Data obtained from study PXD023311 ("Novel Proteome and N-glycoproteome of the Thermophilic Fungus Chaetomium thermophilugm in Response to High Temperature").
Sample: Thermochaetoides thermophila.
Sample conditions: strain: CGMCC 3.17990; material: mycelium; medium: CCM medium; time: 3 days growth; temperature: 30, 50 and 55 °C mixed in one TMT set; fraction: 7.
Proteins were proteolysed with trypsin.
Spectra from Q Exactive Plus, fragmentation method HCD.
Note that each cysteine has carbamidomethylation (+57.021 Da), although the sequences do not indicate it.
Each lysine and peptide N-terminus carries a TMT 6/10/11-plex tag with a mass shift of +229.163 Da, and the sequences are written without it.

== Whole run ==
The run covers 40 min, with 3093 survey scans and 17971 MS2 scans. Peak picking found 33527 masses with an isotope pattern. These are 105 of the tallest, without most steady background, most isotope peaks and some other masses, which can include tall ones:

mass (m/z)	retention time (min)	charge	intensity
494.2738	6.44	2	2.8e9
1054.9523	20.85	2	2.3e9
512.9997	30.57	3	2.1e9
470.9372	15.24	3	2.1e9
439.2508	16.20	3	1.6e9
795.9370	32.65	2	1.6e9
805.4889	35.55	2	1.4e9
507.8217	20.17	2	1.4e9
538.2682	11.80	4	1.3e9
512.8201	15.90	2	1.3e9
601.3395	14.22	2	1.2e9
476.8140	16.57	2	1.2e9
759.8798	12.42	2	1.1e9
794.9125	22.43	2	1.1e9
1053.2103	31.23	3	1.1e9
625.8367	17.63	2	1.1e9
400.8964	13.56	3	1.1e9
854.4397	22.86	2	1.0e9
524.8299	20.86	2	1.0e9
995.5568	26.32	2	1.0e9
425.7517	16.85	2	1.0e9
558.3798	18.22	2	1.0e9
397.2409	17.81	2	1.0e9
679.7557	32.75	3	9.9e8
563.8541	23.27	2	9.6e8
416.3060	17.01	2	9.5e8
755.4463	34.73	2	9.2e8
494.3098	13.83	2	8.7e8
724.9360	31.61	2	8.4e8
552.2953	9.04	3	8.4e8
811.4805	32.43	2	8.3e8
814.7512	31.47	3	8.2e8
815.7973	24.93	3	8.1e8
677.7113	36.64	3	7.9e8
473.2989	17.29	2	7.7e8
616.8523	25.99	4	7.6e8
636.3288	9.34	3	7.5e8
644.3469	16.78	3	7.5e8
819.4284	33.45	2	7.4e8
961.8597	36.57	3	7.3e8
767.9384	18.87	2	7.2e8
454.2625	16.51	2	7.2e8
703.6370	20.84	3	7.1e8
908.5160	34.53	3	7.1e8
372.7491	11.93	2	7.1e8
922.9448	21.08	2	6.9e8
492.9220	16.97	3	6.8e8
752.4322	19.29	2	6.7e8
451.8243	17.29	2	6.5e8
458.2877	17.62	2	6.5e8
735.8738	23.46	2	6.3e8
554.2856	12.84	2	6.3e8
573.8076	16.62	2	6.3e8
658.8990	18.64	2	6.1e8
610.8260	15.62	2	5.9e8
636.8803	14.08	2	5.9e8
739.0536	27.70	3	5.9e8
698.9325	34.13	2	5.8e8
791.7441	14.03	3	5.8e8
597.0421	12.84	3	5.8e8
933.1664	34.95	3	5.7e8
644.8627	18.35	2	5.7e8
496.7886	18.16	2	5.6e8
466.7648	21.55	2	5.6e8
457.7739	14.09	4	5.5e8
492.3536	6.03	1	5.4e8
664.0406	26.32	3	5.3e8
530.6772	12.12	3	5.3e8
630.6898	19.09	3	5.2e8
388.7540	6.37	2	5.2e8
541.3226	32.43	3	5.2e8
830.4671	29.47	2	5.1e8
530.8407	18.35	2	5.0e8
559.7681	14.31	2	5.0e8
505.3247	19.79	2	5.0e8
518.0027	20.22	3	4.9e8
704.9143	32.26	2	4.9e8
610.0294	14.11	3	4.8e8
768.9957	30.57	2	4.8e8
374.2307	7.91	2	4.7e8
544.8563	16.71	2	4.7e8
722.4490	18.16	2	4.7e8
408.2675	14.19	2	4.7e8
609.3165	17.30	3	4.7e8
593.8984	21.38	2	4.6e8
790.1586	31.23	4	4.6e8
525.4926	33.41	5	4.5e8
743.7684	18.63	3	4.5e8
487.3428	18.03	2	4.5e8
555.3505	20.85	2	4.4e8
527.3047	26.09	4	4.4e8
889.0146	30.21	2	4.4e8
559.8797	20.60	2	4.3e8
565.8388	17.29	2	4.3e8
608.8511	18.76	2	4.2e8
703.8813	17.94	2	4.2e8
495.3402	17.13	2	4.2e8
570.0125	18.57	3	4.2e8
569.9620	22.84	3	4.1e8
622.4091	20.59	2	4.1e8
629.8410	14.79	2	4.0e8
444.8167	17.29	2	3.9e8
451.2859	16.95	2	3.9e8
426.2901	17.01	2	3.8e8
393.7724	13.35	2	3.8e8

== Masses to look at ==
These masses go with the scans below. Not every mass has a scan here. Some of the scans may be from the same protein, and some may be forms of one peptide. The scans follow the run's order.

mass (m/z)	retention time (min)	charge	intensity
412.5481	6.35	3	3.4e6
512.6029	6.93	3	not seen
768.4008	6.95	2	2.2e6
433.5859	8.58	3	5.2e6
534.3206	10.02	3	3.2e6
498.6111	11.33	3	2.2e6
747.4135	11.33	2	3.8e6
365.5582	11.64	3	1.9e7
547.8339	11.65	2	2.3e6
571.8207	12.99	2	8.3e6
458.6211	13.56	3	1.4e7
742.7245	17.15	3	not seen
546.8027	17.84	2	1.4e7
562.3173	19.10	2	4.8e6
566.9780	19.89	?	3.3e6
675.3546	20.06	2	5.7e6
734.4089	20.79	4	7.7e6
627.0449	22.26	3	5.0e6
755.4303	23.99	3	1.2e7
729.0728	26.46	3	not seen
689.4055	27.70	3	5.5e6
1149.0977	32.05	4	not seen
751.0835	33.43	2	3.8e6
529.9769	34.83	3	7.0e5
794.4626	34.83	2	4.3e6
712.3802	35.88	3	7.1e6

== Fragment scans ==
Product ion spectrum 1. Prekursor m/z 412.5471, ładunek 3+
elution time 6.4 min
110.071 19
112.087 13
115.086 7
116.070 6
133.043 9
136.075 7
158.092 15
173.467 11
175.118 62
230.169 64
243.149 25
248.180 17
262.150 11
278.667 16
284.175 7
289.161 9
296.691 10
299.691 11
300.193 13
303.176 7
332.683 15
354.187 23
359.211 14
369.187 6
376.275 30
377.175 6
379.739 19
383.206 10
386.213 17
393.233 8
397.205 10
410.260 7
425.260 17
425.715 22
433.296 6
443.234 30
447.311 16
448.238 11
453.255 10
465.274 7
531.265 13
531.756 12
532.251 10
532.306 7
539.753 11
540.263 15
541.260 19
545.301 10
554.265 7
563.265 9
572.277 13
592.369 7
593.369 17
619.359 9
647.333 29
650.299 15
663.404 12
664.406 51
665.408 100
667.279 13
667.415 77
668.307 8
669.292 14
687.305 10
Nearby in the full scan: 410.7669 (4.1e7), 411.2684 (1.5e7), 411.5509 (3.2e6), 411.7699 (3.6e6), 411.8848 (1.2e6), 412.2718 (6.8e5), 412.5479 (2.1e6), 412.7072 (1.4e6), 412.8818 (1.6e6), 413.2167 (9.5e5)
Ions assigned: 112.087 (imm R-17), 136.075 (imm Y), 158.092 (y1-17), 175.118 (y1), 230.169 (whole tag), 289.161 (y2), 332.683 (b3(2+)), 369.187 (y3-17), 386.213 (y3), 393.233 (b1), 397.205 (b4(2+)), 425.715 (b5(2+)), 443.234 (y4), 531.265 (b7(2+)), 532.306 (b2-17), 554.265 (y5-18), 572.277 (y5), 647.333 (b3-17), 669.292 (y6-18), 687.305 (y6)
Candidate: YRDEGPNR - firm, 99%
From: FHA domain-containing protein (CTHT_0017490, G0S2J9, Chaetomium thermophilum)

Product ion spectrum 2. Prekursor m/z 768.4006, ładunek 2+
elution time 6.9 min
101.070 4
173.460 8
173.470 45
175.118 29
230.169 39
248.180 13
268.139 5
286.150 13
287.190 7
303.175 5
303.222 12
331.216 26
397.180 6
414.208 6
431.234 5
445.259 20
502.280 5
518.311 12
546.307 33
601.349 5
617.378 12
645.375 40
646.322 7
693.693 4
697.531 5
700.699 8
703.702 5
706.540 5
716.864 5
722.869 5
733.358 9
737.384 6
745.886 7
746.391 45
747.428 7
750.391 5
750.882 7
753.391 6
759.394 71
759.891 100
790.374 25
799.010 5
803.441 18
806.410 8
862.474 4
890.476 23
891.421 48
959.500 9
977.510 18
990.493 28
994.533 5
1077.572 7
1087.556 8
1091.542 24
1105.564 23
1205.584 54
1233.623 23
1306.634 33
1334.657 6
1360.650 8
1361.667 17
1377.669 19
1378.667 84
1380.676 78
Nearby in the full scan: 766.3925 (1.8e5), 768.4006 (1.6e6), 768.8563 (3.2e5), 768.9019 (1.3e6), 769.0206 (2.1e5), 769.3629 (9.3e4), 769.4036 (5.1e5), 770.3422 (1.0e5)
Ions assigned: 101.070 (imm Q), 175.118 (y1), 230.169 (whole tag), 286.150 (y2-17), 303.175 (y2), 303.222 (a1), 331.216 (b1), 414.208 (y3-17), 431.234 (y3), 445.259 (b2), 518.311 (a3), 546.307 (b3), 617.378 (a4), 645.375 (b4), 646.322 (y5), 733.358 (y6), 759.394 (precursor-18(2+)), 759.891 (precursor-17(2+)), 790.374 (y7), 803.441 (b6), 890.476 (b7), 891.421 (y8), 959.500 (b8-18), 977.510 (b8), 990.493 (y9), 1077.572 (a9), 1087.556 (b9-18), 1091.542 (y10), 1105.564 (b9), 1205.584 (y11), 1233.623 (b10), 1361.667 (b11)
Candidate: TNTVTGSSQQQR - firm, 99%
From: Uncharacterized protein (CTHT_0052600, G0SDQ3, Chaetomium thermophilum)

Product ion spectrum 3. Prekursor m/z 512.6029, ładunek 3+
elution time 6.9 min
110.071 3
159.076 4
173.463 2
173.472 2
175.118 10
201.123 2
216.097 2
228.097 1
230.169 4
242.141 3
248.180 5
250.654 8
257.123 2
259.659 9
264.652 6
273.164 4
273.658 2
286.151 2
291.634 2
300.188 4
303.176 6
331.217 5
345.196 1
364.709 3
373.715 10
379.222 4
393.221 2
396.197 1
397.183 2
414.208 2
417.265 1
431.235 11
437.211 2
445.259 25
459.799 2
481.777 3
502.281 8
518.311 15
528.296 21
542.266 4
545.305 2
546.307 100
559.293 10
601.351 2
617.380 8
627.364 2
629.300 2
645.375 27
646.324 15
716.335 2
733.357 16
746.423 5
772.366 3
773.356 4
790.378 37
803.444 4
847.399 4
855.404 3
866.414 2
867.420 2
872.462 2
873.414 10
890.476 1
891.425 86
The same neutral mass as scan 2, in a different charge state and at about the same time. Shared peaks include scan 2's b7, y1, y2, y3, y5, y6, y7 and y8.
Ions assigned: 159.076 (TG internal), 175.118 (y1), 201.123 (TV internal), 216.097 (NT internal), 230.169 (whole tag), 257.123 (QQ internal), 286.151 (y2-17), 303.176 (y2), 331.217 (b1), 414.208 (y3-17), 417.265 (a2), 431.235 (y3), 437.211 (y8-18(2+)), 445.259 (b2), 518.311 (a3), 528.296 (b3-18), 542.266 (y4-17), 546.307 (b3), 559.293 (y4), 617.380 (a4), 627.364 (b4-18), 629.300 (y5-17), 645.375 (b4), 646.324 (y5), 716.335 (y6-17), 733.357 (y6), 746.423 (b5), 772.366 (y7-18), 773.356 (y7-17), 790.378 (y7), 803.444 (b6), 872.462 (b7-18), 873.414 (y8-18), 890.476 (b7), 891.425 (y8)
Candidate: TNTVTGSSQQQR - firm, 99%
From: Uncharacterized protein (CTHT_0052600, G0SDQ3, Chaetomium thermophilum)

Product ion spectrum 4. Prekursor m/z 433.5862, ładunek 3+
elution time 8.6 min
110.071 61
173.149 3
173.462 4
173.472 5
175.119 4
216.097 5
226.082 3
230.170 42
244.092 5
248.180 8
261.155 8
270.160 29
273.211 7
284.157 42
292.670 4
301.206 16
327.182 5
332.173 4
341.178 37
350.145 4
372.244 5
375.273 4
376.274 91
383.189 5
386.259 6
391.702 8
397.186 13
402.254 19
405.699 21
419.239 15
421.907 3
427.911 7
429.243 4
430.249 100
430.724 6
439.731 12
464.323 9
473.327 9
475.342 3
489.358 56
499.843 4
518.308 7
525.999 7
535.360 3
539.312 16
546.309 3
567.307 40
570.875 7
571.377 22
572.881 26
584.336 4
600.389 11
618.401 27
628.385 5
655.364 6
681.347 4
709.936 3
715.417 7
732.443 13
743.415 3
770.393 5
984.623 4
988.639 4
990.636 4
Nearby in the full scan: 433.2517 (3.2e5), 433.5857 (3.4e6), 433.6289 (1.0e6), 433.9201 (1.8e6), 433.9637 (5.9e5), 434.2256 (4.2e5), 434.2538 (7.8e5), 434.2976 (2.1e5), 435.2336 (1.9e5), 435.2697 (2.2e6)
Ions assigned: 110.071 (imm H), 216.097 (NE-28 internal), 226.082 (NE-18 internal), 230.170 (whole tag), 244.092 (NE internal), 273.211 (a1), 284.157 (b3(2+)), 301.206 (b1), 332.173 (b4-18(2+)), 341.178 (b4(2+)), 376.274 (y1), 397.186 (b5-17(2+)), 402.254 (a2), 405.699 (b5(2+)), 427.911 (precursor-17(3+)), 430.249 (b2), 489.358 (y2), 539.312 (a3), 567.307 (b3), 600.389 (y3-18), 618.401 (y3), 681.347 (b4), 715.417 (y4-17), 732.443 (y4)
Candidate: AEHNELK - firm, 99%
From: Protein MLP1 homolog (MLP1, G0SA56, Chaetomium thermophilum)

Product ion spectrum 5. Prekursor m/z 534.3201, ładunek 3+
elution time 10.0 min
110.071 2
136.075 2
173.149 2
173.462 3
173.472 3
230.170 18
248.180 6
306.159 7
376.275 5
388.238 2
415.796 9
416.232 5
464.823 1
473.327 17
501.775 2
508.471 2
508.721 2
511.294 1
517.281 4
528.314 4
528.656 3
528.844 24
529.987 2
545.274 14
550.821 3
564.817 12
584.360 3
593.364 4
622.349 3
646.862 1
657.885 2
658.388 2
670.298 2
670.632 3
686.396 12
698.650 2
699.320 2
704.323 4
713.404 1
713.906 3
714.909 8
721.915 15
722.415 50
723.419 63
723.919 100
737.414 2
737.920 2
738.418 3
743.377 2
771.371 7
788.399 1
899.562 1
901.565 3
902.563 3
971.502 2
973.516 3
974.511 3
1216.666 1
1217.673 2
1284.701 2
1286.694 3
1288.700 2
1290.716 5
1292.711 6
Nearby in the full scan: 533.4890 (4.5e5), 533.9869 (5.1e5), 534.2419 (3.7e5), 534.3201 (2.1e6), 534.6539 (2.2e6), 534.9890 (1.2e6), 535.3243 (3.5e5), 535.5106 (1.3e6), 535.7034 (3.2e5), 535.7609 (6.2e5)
Ions assigned: 230.170 (whole tag), 376.275 (y1), 388.238 (a2), 415.796 (y3(2+)), 416.232 (b2), 473.327 (y2), 517.281 (a3), 528.314 (precursor-18(3+)), 528.844 (y5(2+)), 545.274 (b3), 564.817 (b6(2+)), 584.360 (y6-18(2+)), 593.364 (y6(2+)), 657.885 (y7(2+)), 658.388 (y7(2+) 13C), 713.404 (EPEK internal), 743.377 (a5), 771.371 (b5)
Candidate: GEEPEKPK - firm, 99%
From: FHA domain-containing protein (CTHT_0017490, G0S2J9, Chaetomium thermophilum)

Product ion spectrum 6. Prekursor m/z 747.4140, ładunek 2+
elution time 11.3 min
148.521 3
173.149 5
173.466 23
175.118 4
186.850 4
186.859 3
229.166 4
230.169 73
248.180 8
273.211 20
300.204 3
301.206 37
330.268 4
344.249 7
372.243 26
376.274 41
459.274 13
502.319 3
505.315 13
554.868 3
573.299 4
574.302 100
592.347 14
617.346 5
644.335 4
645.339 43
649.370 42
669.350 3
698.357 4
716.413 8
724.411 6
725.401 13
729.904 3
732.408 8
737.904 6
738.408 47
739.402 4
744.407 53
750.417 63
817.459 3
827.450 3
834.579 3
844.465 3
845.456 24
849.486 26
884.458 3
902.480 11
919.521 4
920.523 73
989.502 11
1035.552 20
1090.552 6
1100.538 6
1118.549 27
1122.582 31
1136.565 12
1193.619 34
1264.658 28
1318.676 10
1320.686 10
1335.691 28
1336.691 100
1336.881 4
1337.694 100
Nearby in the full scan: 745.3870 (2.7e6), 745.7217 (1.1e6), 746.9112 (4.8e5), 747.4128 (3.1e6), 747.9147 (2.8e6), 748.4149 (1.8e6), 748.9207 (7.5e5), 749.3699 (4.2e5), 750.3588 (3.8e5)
Ions assigned: 230.169 (whole tag), 273.211 (a1), 301.206 (b1), 344.249 (a2), 372.243 (b2), 376.274 (y1), 459.274 (b3), 505.315 (y2), 574.302 (b4), 592.347 (y3), 617.346 (a5), 645.339 (b5), 649.370 (y4), 716.413 (a6), 732.408 (y5-18), 738.408 (precursor-18(2+)), 744.407 (b6), 750.417 (y5), 817.459 (a7), 827.450 (b7-18), 845.456 (b7), 849.486 (y6), 884.458 (b8-18), 902.480 (b8), 920.523 (y7), 989.502 (b9), 1035.552 (y8), 1090.552 (a10), 1100.538 (b10-18), 1118.549 (b10), 1122.582 (y9), 1193.619 (y10)
Candidate: AASDAVTGSEK - firm, 99%
From: Uncharacterized protein (CTHT_0052600, G0SDQ3, Chaetomium thermophilum)

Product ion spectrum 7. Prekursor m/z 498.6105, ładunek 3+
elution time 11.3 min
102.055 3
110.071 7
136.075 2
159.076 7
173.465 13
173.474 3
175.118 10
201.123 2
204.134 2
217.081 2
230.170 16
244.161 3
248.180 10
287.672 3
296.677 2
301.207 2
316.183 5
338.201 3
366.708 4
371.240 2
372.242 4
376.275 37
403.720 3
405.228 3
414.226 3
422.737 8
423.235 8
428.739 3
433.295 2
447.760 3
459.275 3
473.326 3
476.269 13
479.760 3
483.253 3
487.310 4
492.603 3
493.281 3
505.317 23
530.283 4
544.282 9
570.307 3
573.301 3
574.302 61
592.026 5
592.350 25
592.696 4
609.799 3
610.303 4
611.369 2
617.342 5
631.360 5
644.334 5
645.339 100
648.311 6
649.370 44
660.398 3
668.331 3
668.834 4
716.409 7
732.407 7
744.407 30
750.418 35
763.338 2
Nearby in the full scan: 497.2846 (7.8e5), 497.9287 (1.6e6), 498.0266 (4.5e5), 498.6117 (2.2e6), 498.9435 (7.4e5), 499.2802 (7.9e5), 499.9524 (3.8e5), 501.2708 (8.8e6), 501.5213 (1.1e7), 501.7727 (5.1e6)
Same neutral mass as scan 6, in a different charge state and at about the same time. Recurring here: scan 6's b4, b5, b6, y1, y2, y3, y4 and y5.
Ions assigned: 102.055 (imm E), 159.076 (AS internal), 201.123 (VT internal), 217.081 (SE internal), 230.170 (whole tag), 287.672 (y3-18(2+)), 296.677 (y3(2+)), 301.207 (b1), 316.183 (y4-18(2+)), 366.708 (y5-18(2+)), 372.242 (b2), 376.275 (y1), 459.275 (b3), 487.310 (y2-18), 492.603 (precursor-18(3+)), 505.317 (y2), 574.302 (b4), 592.350 (y3), 617.342 (a5), 631.360 (y4-18), 645.339 (b5), 649.370 (y4), 716.409 (a6), 732.407 (y5-18), 744.407 (b6), 750.418 (y5)
Candidate: AASDAVTGSEK - firm, 99%
From: Uncharacterized protein (CTHT_0052600, G0SDQ3, Chaetomium thermophilum)

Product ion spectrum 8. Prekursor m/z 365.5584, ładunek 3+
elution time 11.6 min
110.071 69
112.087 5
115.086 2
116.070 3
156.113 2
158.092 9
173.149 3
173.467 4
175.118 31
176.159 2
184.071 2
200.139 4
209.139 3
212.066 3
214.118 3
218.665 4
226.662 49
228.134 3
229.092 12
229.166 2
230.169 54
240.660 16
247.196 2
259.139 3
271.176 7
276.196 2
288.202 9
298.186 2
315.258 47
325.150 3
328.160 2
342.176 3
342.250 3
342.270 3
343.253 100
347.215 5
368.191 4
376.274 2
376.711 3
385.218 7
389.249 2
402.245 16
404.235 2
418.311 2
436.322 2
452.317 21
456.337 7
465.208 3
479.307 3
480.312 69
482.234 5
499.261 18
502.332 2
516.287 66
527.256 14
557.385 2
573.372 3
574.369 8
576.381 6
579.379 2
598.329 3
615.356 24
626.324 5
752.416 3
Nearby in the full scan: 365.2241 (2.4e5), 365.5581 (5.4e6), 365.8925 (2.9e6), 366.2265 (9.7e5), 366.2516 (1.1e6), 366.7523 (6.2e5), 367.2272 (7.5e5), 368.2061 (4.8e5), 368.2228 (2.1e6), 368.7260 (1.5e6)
Ions assigned: 110.071 (imm H), 112.087 (imm R-17), 158.092 (y1-17), 175.118 (y1), 200.139 (NL-28 internal), 214.118 (VN internal), 228.134 (NL internal), 229.092 (NN internal), 230.169 (whole tag), 240.660 (b2(2+)), 271.176 (y2-17), 288.202 (y2), 315.258 (a1), 328.160 (VNN internal), 342.176 (NNL internal), 343.253 (b1), 347.215 (b4(2+)), 376.711 (y6(2+)), 385.218 (y3-17), 402.245 (y3), 404.235 (b5(2+)), 452.317 (a2), 480.312 (b2), 499.261 (y4-17), 516.287 (y4), 579.379 (b3), 598.329 (y5-17), 615.356 (y5), 752.416 (y6)
Candidate: IHVNNLR - firm, 99%
From: ABC transporter domain-containing protein (CTHT_0043490, G0S8U8, Chaetomium thermophilum)

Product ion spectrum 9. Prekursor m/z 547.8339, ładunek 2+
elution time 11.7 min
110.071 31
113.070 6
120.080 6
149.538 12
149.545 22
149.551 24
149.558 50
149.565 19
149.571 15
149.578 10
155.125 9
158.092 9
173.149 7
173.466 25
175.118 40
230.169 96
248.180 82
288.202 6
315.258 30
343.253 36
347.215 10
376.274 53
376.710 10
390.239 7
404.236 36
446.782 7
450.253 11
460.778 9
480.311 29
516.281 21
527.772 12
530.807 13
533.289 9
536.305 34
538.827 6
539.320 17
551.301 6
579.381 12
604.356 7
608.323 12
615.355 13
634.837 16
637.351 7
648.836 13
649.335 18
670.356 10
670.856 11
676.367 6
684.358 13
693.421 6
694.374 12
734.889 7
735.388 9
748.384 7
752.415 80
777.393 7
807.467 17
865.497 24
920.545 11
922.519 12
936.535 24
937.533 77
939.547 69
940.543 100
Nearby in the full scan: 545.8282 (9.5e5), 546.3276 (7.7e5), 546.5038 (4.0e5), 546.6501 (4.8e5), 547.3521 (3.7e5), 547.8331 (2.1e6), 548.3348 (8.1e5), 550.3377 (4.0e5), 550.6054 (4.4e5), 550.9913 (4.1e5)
Same neutral mass as scan 8, in a different charge state and at about the same time. Recurring here: scan 8's b3, b4(2+), b5(2+), y1, y2, y5, y6 and y6(2+).
Ions assigned: 110.071 (imm H), 158.092 (y1-17), 175.118 (y1), 230.169 (whole tag), 288.202 (y2), 315.258 (a1), 343.253 (b1), 347.215 (b4(2+)), 376.710 (y6(2+)), 404.236 (b5(2+)), 460.778 (b6(2+)), 480.311 (b2), 538.827 (precursor-18(2+)), 539.320 (precursor-17(2+)), 579.381 (b3), 615.355 (y5), 693.421 (b4), 735.388 (y6-17), 752.415 (y6), 807.467 (b5), 920.545 (b6)
Candidate: IHVNNLR - firm, 99%
From: ABC transporter domain-containing protein (CTHT_0043490, G0S8U8, Chaetomium thermophilum)

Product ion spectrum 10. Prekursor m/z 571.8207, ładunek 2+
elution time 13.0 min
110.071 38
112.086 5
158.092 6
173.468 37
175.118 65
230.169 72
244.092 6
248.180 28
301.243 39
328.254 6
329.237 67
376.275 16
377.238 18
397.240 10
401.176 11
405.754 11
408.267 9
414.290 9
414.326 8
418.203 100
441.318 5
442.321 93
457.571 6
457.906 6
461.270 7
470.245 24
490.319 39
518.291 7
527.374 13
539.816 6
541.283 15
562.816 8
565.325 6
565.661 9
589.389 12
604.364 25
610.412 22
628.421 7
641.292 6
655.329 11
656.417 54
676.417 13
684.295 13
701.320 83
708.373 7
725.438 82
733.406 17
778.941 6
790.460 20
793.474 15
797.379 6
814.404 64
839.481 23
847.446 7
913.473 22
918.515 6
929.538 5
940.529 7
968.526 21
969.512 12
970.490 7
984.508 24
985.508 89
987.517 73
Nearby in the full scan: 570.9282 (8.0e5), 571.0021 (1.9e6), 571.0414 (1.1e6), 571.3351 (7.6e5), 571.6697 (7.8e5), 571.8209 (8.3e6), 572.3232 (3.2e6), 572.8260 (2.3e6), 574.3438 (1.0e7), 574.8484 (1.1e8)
Ions assigned: 112.086 (imm R-17), 158.092 (y1-17), 175.118 (y1), 230.169 (whole tag), 244.092 (NE internal), 301.243 (a1), 329.237 (b1), 401.176 (y3-17), 414.326 (a2), 418.203 (y3), 442.321 (b2), 562.816 (precursor-18(2+)), 610.412 (b4), 684.295 (y6-17), 701.320 (y6), 725.438 (b5), 797.379 (y7-17), 814.404 (y7), 839.481 (b6), 940.529 (a7), 968.526 (b7)
Candidate: VLPADNER - firm, 99%
From: Uncharacterized protein (CTHT_0052600, G0SDQ3, Chaetomium thermophilum)
Probably mixed in: AILEHQNSVNK [z=3] - 376.275 (y1), 414.290 (b2), 490.319 (y2), 527.374 (b3), 589.389 (y3), 656.417 (b4), 676.417 (y4), 790.460 (y5), 793.474 (b5), 918.515 (y6)

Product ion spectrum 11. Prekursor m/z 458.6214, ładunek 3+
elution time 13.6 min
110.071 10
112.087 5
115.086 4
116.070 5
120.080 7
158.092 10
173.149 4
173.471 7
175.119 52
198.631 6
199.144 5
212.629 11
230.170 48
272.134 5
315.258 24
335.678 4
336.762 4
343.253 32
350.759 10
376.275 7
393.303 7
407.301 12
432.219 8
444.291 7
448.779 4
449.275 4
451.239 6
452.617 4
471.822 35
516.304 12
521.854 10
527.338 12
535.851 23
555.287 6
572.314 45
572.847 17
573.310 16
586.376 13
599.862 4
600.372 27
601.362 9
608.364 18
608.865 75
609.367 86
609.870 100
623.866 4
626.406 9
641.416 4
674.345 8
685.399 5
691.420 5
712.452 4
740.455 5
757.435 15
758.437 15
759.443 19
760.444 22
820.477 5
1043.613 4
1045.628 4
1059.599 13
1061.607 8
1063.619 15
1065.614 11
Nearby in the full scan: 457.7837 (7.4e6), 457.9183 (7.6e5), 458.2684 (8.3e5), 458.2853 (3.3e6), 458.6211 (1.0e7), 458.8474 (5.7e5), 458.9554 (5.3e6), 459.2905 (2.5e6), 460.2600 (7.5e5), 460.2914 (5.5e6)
Ions assigned: 112.087 (imm R-17), 158.092 (y1-17), 175.119 (y1), 230.170 (whole tag), 315.258 (a1), 343.253 (b1), 350.759 (b2(2+)), 407.301 (b3(2+)), 432.219 (y3), 452.617 (precursor-18(3+)), 471.822 (b4(2+)), 516.304 (y6(2+)), 527.338 (b5-17(2+)), 535.851 (b5(2+)), 600.372 (b6(2+)), 674.345 (y5)
Candidate: LKLEQER - firm, 99%
From: Protein MLP1 homolog (MLP1, G0SA56, Chaetomium thermophilum)

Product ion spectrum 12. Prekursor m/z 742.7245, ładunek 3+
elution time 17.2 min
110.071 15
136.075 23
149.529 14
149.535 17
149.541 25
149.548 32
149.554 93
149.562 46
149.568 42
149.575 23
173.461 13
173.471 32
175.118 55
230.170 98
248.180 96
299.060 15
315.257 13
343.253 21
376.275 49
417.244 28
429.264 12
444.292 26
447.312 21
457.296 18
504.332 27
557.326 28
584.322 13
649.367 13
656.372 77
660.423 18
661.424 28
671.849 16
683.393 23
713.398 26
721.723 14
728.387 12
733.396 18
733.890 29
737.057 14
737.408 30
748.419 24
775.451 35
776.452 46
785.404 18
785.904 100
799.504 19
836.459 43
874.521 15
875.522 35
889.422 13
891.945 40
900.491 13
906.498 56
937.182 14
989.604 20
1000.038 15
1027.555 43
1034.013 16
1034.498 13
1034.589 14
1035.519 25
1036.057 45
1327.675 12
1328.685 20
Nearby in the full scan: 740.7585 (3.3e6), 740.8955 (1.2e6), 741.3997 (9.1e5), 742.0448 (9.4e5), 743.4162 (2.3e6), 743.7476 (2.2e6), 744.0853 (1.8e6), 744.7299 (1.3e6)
Ions assigned: 175.118 (y1), 230.170 (whole tag), 444.292 (y4), 457.296 (b2), 656.372 (y6), 671.849 (b10(2+)), 728.387 (b11(2+)), 737.057 (precursor-17(3+)), 785.904 (b12(2+)), 891.945 (b14(2+)), 900.491 (b6)
Candidate: NIVTENNRGDLDPDVAVR - good, 90%
From: ABC transporter domain-containing protein (CTHT_0043490, G0S8U8, Chaetomium thermophilum)

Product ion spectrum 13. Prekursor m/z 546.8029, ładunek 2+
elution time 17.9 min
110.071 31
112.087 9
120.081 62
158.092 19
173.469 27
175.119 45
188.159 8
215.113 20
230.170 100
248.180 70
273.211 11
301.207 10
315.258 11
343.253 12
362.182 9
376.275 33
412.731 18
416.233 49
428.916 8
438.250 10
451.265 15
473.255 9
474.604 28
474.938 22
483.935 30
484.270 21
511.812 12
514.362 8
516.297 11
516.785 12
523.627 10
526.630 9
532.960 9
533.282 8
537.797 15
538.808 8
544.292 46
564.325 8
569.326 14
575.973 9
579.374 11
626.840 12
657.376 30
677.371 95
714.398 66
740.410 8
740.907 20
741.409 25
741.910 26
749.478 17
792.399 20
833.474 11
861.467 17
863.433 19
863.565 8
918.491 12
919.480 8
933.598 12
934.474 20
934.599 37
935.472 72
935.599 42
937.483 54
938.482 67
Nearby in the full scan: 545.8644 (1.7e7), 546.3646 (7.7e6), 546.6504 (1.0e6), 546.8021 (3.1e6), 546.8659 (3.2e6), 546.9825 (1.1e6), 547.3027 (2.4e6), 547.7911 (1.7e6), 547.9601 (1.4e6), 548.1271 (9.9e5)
Ions assigned: 112.087 (imm R-17), 120.081 (imm F), 158.092 (y1-17), 175.119 (y1), 215.113 (y2-17), 230.170 (whole tag), 273.211 (a1), 301.207 (b1), 362.182 (y3-17), 416.233 (b2), 473.255 (b3), 516.297 (a4), 537.797 (precursor-18(2+)), 544.292 (b4), 657.376 (b5), 677.371 (y7), 714.398 (b6), 792.399 (y8), 833.474 (a7), 861.467 (b7), 918.491 (b8)
Candidate: ADGALGFGR - firm, 99%
From: ABC transporter domain-containing protein (CTHT_0043490, G0S8U8, Chaetomium thermophilum)

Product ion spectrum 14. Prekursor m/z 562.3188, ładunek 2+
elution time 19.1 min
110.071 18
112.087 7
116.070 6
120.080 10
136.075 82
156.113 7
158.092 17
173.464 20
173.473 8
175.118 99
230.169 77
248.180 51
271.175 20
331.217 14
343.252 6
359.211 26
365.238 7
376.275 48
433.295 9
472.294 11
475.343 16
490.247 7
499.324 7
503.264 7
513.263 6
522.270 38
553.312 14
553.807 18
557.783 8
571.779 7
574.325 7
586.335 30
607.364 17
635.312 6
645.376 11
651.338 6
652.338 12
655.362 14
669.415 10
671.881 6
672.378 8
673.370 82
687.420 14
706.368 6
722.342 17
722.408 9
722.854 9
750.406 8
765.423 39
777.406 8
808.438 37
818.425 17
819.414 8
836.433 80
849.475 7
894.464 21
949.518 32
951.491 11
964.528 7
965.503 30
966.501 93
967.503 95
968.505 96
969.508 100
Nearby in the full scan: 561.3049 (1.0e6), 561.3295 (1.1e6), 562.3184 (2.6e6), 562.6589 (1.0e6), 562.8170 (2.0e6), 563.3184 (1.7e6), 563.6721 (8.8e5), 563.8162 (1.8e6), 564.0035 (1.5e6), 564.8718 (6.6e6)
Ions assigned: 112.087 (imm R-17), 136.075 (imm Y), 158.092 (y1-17), 175.118 (y1), 230.169 (whole tag), 271.175 (y2-17), 331.217 (a1), 359.211 (b1), 472.294 (b2), 553.312 (precursor-18(2+)), 553.807 (precursor-17(2+)), 586.335 (b3), 635.312 (y5-17), 645.376 (a4), 652.338 (y5), 655.362 (b4-18), 673.370 (b4), 765.423 (y6), 808.438 (a5), 818.425 (b5-18), 836.433 (b5), 949.518 (b6)
Candidate: ELNSYLR - firm, 99%
From: Protein MLP1 homolog (MLP1, G0SA56, Chaetomium thermophilum)

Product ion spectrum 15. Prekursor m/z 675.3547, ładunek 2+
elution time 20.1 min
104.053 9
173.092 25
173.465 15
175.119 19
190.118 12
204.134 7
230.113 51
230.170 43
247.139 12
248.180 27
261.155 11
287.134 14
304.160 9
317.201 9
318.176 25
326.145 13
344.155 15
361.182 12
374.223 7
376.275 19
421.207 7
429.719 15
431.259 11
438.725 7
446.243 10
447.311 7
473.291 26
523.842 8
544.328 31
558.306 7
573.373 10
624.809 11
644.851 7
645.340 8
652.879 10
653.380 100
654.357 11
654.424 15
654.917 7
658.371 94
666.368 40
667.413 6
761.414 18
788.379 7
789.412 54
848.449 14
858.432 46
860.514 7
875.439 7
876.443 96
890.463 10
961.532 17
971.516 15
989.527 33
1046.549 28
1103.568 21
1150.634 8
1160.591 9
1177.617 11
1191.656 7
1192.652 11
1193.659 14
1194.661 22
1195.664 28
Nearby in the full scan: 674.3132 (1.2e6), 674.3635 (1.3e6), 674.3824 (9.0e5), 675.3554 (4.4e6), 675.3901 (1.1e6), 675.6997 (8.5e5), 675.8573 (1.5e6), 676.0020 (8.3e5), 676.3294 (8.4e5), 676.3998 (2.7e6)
Ions assigned: 104.053 (imm M), 175.119 (y1), 230.170 (whole tag), 287.134 (y2-17), 304.160 (y2), 761.414 (b5), 890.463 (b6), 1046.549 (b7)
Candidate: AEIM[Oxidation]AERER - tentative, 40%
From: C2H2-type domain-containing protein (CTHT_0034720, G0S6F3, Chaetomium thermophilum), if the peptide is right

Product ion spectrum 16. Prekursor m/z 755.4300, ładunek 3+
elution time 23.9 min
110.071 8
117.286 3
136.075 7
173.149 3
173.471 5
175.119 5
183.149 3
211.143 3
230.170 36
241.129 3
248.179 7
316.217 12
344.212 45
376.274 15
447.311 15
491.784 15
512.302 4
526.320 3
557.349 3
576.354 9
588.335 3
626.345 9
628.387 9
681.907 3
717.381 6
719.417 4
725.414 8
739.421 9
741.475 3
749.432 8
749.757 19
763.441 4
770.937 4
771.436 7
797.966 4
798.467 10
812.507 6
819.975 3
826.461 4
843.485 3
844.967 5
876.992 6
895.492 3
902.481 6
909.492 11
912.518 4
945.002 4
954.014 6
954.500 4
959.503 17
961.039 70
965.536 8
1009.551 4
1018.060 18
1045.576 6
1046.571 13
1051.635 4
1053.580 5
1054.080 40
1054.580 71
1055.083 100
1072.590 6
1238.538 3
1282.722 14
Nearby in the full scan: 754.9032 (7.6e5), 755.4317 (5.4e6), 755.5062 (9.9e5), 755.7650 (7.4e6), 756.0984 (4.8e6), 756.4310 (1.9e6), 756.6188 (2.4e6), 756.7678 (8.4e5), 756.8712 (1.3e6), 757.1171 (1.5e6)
Ions assigned: 136.075 (imm Y), 183.149 (PL-28 internal), 211.143 (PL internal), 230.170 (whole tag), 316.217 (a1), 344.212 (b1), 376.274 (y1), 447.311 (y2), 491.784 (b7(2+)), 512.302 (b3), 576.354 (y3), 588.335 (b9-17(2+)), 626.345 (b4), 681.907 (b11(2+)), 725.414 (b5), 739.421 (y4), 749.432 (precursor-18(3+)), 749.757 (precursor-17(3+)), 763.441 (b12(2+)), 798.467 (a6), 819.975 (y12(2+)), 826.461 (b6), 844.967 (b13(2+)), 876.992 (y13(2+)), 902.481 (y5), 909.492 (b14(2+)), 912.518 (y14(2+)), 945.002 (b15(2+)), 959.503 (y6), 961.039 (y15(2+)), 965.536 (b7-17), 1054.580 (y7-18), 1072.590 (y7), 1282.722 (y9)
Candidate: NPANVTRPLLGYYEAK - firm, 99%
From: Large ribosomal subunit protein uL3m (CTHT_0002530, G0RZD0, Chaetomium thermophilum)

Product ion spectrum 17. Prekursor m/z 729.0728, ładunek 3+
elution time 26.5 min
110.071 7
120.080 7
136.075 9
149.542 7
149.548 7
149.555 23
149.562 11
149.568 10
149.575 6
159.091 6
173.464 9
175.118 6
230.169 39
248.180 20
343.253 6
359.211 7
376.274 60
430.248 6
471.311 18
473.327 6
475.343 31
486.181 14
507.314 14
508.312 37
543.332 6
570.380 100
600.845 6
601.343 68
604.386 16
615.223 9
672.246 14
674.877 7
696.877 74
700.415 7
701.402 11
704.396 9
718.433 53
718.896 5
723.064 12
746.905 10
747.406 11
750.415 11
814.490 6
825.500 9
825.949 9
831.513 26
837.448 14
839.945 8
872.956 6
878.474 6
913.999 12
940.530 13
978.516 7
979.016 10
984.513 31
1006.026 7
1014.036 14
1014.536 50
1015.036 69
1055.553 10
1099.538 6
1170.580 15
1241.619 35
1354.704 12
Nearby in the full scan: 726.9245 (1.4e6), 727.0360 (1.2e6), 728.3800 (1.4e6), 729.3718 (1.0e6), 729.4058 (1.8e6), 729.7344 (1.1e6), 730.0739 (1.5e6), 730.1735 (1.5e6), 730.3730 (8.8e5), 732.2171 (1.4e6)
Ions assigned: 120.080 (imm F), 159.091 (imm W), 230.169 (whole tag), 359.211 (b1), 376.274 (y1), 430.248 (b2), 507.314 (y2), 508.312 (b5(2+)), 543.332 (b3), 601.343 (b7(2+)), 674.877 (b8(2+)), 723.064 (precursor-18(3+)), 746.905 (b10(2+)), 747.406 (b10(2+) 13C), 750.415 (y4), 837.448 (y5), 839.945 (b11(2+)), 878.474 (y11(2+)), 913.999 (y12(2+)), 984.513 (y6), 1099.538 (y7), 1170.580 (y8)
Candidate: EAIKDADFSGWMK - good, 90%
From: Uncharacterized protein (CTHT_0052600, G0SDQ3, Chaetomium thermophilum)

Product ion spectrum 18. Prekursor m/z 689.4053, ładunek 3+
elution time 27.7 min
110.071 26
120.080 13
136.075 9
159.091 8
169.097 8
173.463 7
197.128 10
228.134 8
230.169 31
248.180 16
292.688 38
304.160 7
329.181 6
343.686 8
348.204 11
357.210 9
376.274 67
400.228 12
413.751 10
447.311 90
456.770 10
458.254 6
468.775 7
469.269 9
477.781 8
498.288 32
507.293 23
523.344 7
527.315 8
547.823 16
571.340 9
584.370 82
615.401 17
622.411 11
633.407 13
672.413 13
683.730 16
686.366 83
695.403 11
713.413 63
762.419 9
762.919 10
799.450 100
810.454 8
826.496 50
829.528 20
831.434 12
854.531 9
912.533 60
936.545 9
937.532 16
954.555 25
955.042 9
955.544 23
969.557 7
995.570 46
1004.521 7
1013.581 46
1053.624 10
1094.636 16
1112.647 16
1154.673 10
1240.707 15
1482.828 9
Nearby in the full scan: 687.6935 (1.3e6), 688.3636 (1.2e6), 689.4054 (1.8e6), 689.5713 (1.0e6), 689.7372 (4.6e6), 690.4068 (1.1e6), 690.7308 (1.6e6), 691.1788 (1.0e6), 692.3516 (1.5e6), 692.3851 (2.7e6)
Ions assigned: 110.071 (imm H), 228.134 (NL internal), 230.169 (whole tag), 292.688 (y3(2+)), 329.181 (TVQ internal), 348.204 (y4-18(2+)), 357.210 (y4(2+)), 376.274 (y1), 413.751 (y5(2+)), 447.311 (y2), 458.254 (b2), 468.775 (y6-18(2+)), 469.269 (y6-17(2+)), 477.781 (y6(2+)), 527.315 (y7(2+)), 571.340 (b3), 584.370 (y3), 683.730 (precursor-17(3+)), 686.366 (b4), 695.403 (y4-18), 713.413 (y4), 799.450 (b5), 810.454 (b12(2+)), 826.496 (y5), 912.533 (b6), 936.545 (y6-18), 937.532 (y6-17), 954.555 (y6), 995.570 (b7-18), 1013.581 (b7), 1053.624 (y7), 1094.636 (b8-18), 1112.647 (b8), 1154.673 (y8), 1240.707 (b9), 1482.828 (b11)
Candidate: NNLDLLTVQLEHAK - firm, 99%
From: Protein MLP1 homolog (MLP1, G0SA56, Chaetomium thermophilum)

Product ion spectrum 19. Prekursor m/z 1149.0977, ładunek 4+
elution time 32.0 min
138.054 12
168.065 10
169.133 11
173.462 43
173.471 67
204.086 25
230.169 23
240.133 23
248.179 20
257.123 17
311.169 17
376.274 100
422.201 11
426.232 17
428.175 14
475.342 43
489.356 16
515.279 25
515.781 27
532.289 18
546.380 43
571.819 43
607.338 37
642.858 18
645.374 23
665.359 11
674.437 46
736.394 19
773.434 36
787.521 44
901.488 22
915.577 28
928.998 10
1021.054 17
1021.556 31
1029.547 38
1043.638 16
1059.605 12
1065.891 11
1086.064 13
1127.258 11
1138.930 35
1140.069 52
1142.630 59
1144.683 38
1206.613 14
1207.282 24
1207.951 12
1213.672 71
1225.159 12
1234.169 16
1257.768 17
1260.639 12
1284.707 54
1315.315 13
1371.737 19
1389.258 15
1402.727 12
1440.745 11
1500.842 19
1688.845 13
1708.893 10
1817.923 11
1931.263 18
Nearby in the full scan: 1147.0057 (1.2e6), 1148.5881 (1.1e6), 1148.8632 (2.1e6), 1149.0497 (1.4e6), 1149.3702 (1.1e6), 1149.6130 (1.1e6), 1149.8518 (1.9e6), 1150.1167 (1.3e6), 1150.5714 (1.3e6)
Ions assigned: 230.169 (whole tag), 240.133 (PAA internal), 257.123 (QQ internal), 311.169 (PAAA internal), 376.274 (y1), 426.232 (PVSAA internal), 428.175 (PSDQ internal), 475.342 (y2), 532.289 (b3), 546.380 (y3), 645.374 (b4), 674.437 (y4), 773.434 (b5), 787.521 (y5), 901.488 (b6), 915.577 (y6), 1021.054 (y16(2+)), 1021.556 (y16(2+) 13C), 1029.547 (b7), 1043.638 (y7), 1142.630 (b8), 1144.683 (y8), 1213.672 (b9), 1225.159 (y21-17(2+)), 1257.768 (y9), 1284.707 (b10), 1371.737 (b11), 1440.745 (b12-18), 1500.842 (y11), 1688.845 (b14)
Candidate: NTSLQQQLAASSTEQ[Deamidated]PAAAPVSAAPSDQINELTQQLQAVK - speculative, 35%; or NTSLQQQLAASSTEQPAAAPVSAAPSDQINELTQQLQAVK with an M+1 precursor - speculative, 30%; or NTSLQQQLAASSTEQPAAAPVSAAPSDQ[Deamidated]INELTQQLQAVK - speculative, 15%; or NTSLQQQLAASSTEQPAAAPVSAAPSDQIN[Deamidated]ELTQQLQAVK - speculative, 10%
Deamidation and a 13C precursor both add about 1 Da.
From: Protein MLP1 homolog (MLP1, G0SA56, Chaetomium thermophilum)

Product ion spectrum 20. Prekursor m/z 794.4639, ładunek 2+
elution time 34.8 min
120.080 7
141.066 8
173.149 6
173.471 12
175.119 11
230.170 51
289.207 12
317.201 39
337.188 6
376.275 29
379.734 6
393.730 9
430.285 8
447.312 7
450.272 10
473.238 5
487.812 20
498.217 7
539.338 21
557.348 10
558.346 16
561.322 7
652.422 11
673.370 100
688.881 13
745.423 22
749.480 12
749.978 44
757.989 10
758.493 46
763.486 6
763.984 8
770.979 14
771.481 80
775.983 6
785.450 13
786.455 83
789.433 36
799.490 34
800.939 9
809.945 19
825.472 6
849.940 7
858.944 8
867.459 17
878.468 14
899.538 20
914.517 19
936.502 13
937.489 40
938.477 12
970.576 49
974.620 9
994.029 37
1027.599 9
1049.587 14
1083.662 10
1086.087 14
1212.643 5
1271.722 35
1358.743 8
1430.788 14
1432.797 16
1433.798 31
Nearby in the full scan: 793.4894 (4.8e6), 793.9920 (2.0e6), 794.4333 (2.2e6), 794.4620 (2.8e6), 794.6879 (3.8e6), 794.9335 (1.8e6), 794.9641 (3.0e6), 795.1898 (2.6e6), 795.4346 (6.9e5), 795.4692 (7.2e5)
Ions assigned: 120.080 (imm F), 230.170 (whole tag), 289.207 (a1), 317.201 (b1), 376.275 (y1), 473.238 (PFLD internal), 539.338 (y2), 561.322 (b3), 652.422 (y3), 785.450 (precursor-18(2+)), 789.433 (b5), 799.490 (y4), 914.517 (y5), 936.502 (b6), 1027.599 (y6), 1049.587 (b7), 1212.643 (b8), 1271.722 (y8)
Candidate: SPFLDFLYK - firm, 99%
From: Transcription factor MST12 (CTHT_0024620, G0S5F5, Chaetomium thermophilum)

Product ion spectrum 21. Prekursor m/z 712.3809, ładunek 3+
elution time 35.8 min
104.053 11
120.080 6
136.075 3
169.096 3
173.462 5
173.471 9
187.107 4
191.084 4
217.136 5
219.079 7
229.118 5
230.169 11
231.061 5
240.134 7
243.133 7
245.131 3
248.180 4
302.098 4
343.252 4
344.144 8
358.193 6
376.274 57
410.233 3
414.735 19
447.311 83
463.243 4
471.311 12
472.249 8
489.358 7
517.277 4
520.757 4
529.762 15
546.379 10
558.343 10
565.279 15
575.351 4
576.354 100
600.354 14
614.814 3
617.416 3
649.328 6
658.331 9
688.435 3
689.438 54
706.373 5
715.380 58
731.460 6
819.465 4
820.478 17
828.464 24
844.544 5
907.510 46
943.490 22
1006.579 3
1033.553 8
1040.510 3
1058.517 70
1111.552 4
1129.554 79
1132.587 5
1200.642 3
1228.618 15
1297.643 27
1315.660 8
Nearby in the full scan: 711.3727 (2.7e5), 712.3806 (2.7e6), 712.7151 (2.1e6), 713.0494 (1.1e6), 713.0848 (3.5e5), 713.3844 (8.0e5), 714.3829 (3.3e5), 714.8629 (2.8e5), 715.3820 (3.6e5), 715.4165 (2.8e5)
Ions assigned: 104.053 (imm M), 169.096 (VS-18 internal), 187.107 (VS internal), 191.084 (SM-28 internal), 217.136 (ML-28 internal), 219.079 (SM internal), 229.118 (DL internal), 230.169 (whole tag), 231.061 (DD internal), 243.133 (LE internal), 245.131 (ML internal), 302.098 (DDA internal), 343.252 (b1), 344.144 (DLD internal), 376.274 (y1), 447.311 (y2), 471.311 (b2), 558.343 (y3-18), 576.354 (y3), 600.354 (b3), 689.438 (y4), 706.373 (precursor-18(3+)), 715.380 (b4), 820.478 (y5), 828.464 (b5), 907.510 (y6), 943.490 (b6), 1006.579 (y7), 1040.510 (b7-18), 1058.517 (b7), 1111.552 (b8-18), 1129.554 (b8), 1228.618 (b9), 1297.643 (b10-18), 1315.660 (b10)
Candidate: LQEDLDDAVSMLEAK - firm, 99%
From: Protein MLP1 homolog (MLP1, G0SA56, Chaetomium thermophilum)

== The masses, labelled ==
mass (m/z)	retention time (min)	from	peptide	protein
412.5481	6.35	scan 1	YRDEGPNR	FHA domain-containing protein (G0S2J9)
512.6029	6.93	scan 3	TNTVTGSSQQQR	Uncharacterized protein (G0SDQ3)
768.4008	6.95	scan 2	TNTVTGSSQQQR	Uncharacterized protein (G0SDQ3)
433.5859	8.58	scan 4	AEHNELK	MLP1
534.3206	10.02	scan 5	GEEPEKPK	FHA domain-containing protein (G0S2J9)
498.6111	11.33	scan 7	AASDAVTGSEK	Uncharacterized protein (G0SDQ3)
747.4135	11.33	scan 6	AASDAVTGSEK	Uncharacterized protein (G0SDQ3)
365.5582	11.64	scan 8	IHVNNLR	ABC transporter domain-containing protein (G0S8U8)
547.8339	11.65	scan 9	IHVNNLR	ABC transporter domain-containing protein (G0S8U8)
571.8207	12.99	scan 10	VLPADNER	Uncharacterized protein (G0SDQ3)
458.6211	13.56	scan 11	LKLEQER	MLP1
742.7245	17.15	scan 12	NIVTENNRGDLDPDVAVR	ABC transporter domain-containing protein (G0S8U8)
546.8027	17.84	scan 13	ADGALGFGR	ABC transporter domain-containing protein (G0S8U8)
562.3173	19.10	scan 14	ELNSYLR	MLP1
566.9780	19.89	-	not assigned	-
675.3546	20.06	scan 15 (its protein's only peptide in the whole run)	AEIM[Oxidation]AERER (only a guess)	C2H2-type domain-containing protein (G0S6F3), if the peptide is right (rests on one peptide)
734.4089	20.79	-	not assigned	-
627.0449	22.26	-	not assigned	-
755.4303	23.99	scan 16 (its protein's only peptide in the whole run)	NPANVTRPLLGYYEAK	Large ribosomal subunit protein uL3m (G0RZD0) (rests on one peptide)
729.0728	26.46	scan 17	EAIKDADFSGWMK	Uncharacterized protein (G0SDQ3)
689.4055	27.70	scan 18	NNLDLLTVQLEHAK	MLP1
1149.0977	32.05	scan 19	NTSLQQQLAASSTEQ[Deamidated]PAAAPVSAAPSDQINELTQQLQAVK (uncertain)	MLP1
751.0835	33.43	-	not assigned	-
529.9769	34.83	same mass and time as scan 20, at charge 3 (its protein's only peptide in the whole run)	SPFLDFLYK	Transcription factor MST12 (G0S5F5) (rests on one peptide)
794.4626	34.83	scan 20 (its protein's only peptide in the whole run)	SPFLDFLYK	Transcription factor MST12 (G0S5F5) (rests on one peptide)
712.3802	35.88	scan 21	LQEDLDDAVSMLEAK	MLP1

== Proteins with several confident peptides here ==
- Scans 1 and 5: 2 peptides of FHA domain-containing protein (CTHT_0017490, G0S2J9, Chaetomium thermophilum). These scans cover residues 36-43 and 156-163 of its 324 residues.
- Scans 2, 3, 6, 7, 10 and 17: 4 peptides of Uncharacterized protein (CTHT_0052600, G0SDQ3, Chaetomium thermophilum). These scans cover residues 311-322, 601-611, 697-709 and 753-760 of its 958 residues.
- Scans 4, 11, 14, 18, 19 and 21: 6 peptides of Protein MLP1 homolog (MLP1, G0SA56, Chaetomium thermophilum). These scans cover residues 428-442, 972-985, 1127-1133, 1227-1233, 1269-1275 and 1489-1528 of its 2085 residues.
- Scans 8, 9, 12 and 13: 3 peptides of ABC transporter domain-containing protein (CTHT_0043490, G0S8U8, Chaetomium thermophilum). These scans cover residues 161-169, 450-467 and 698-704 of its 1631 residues.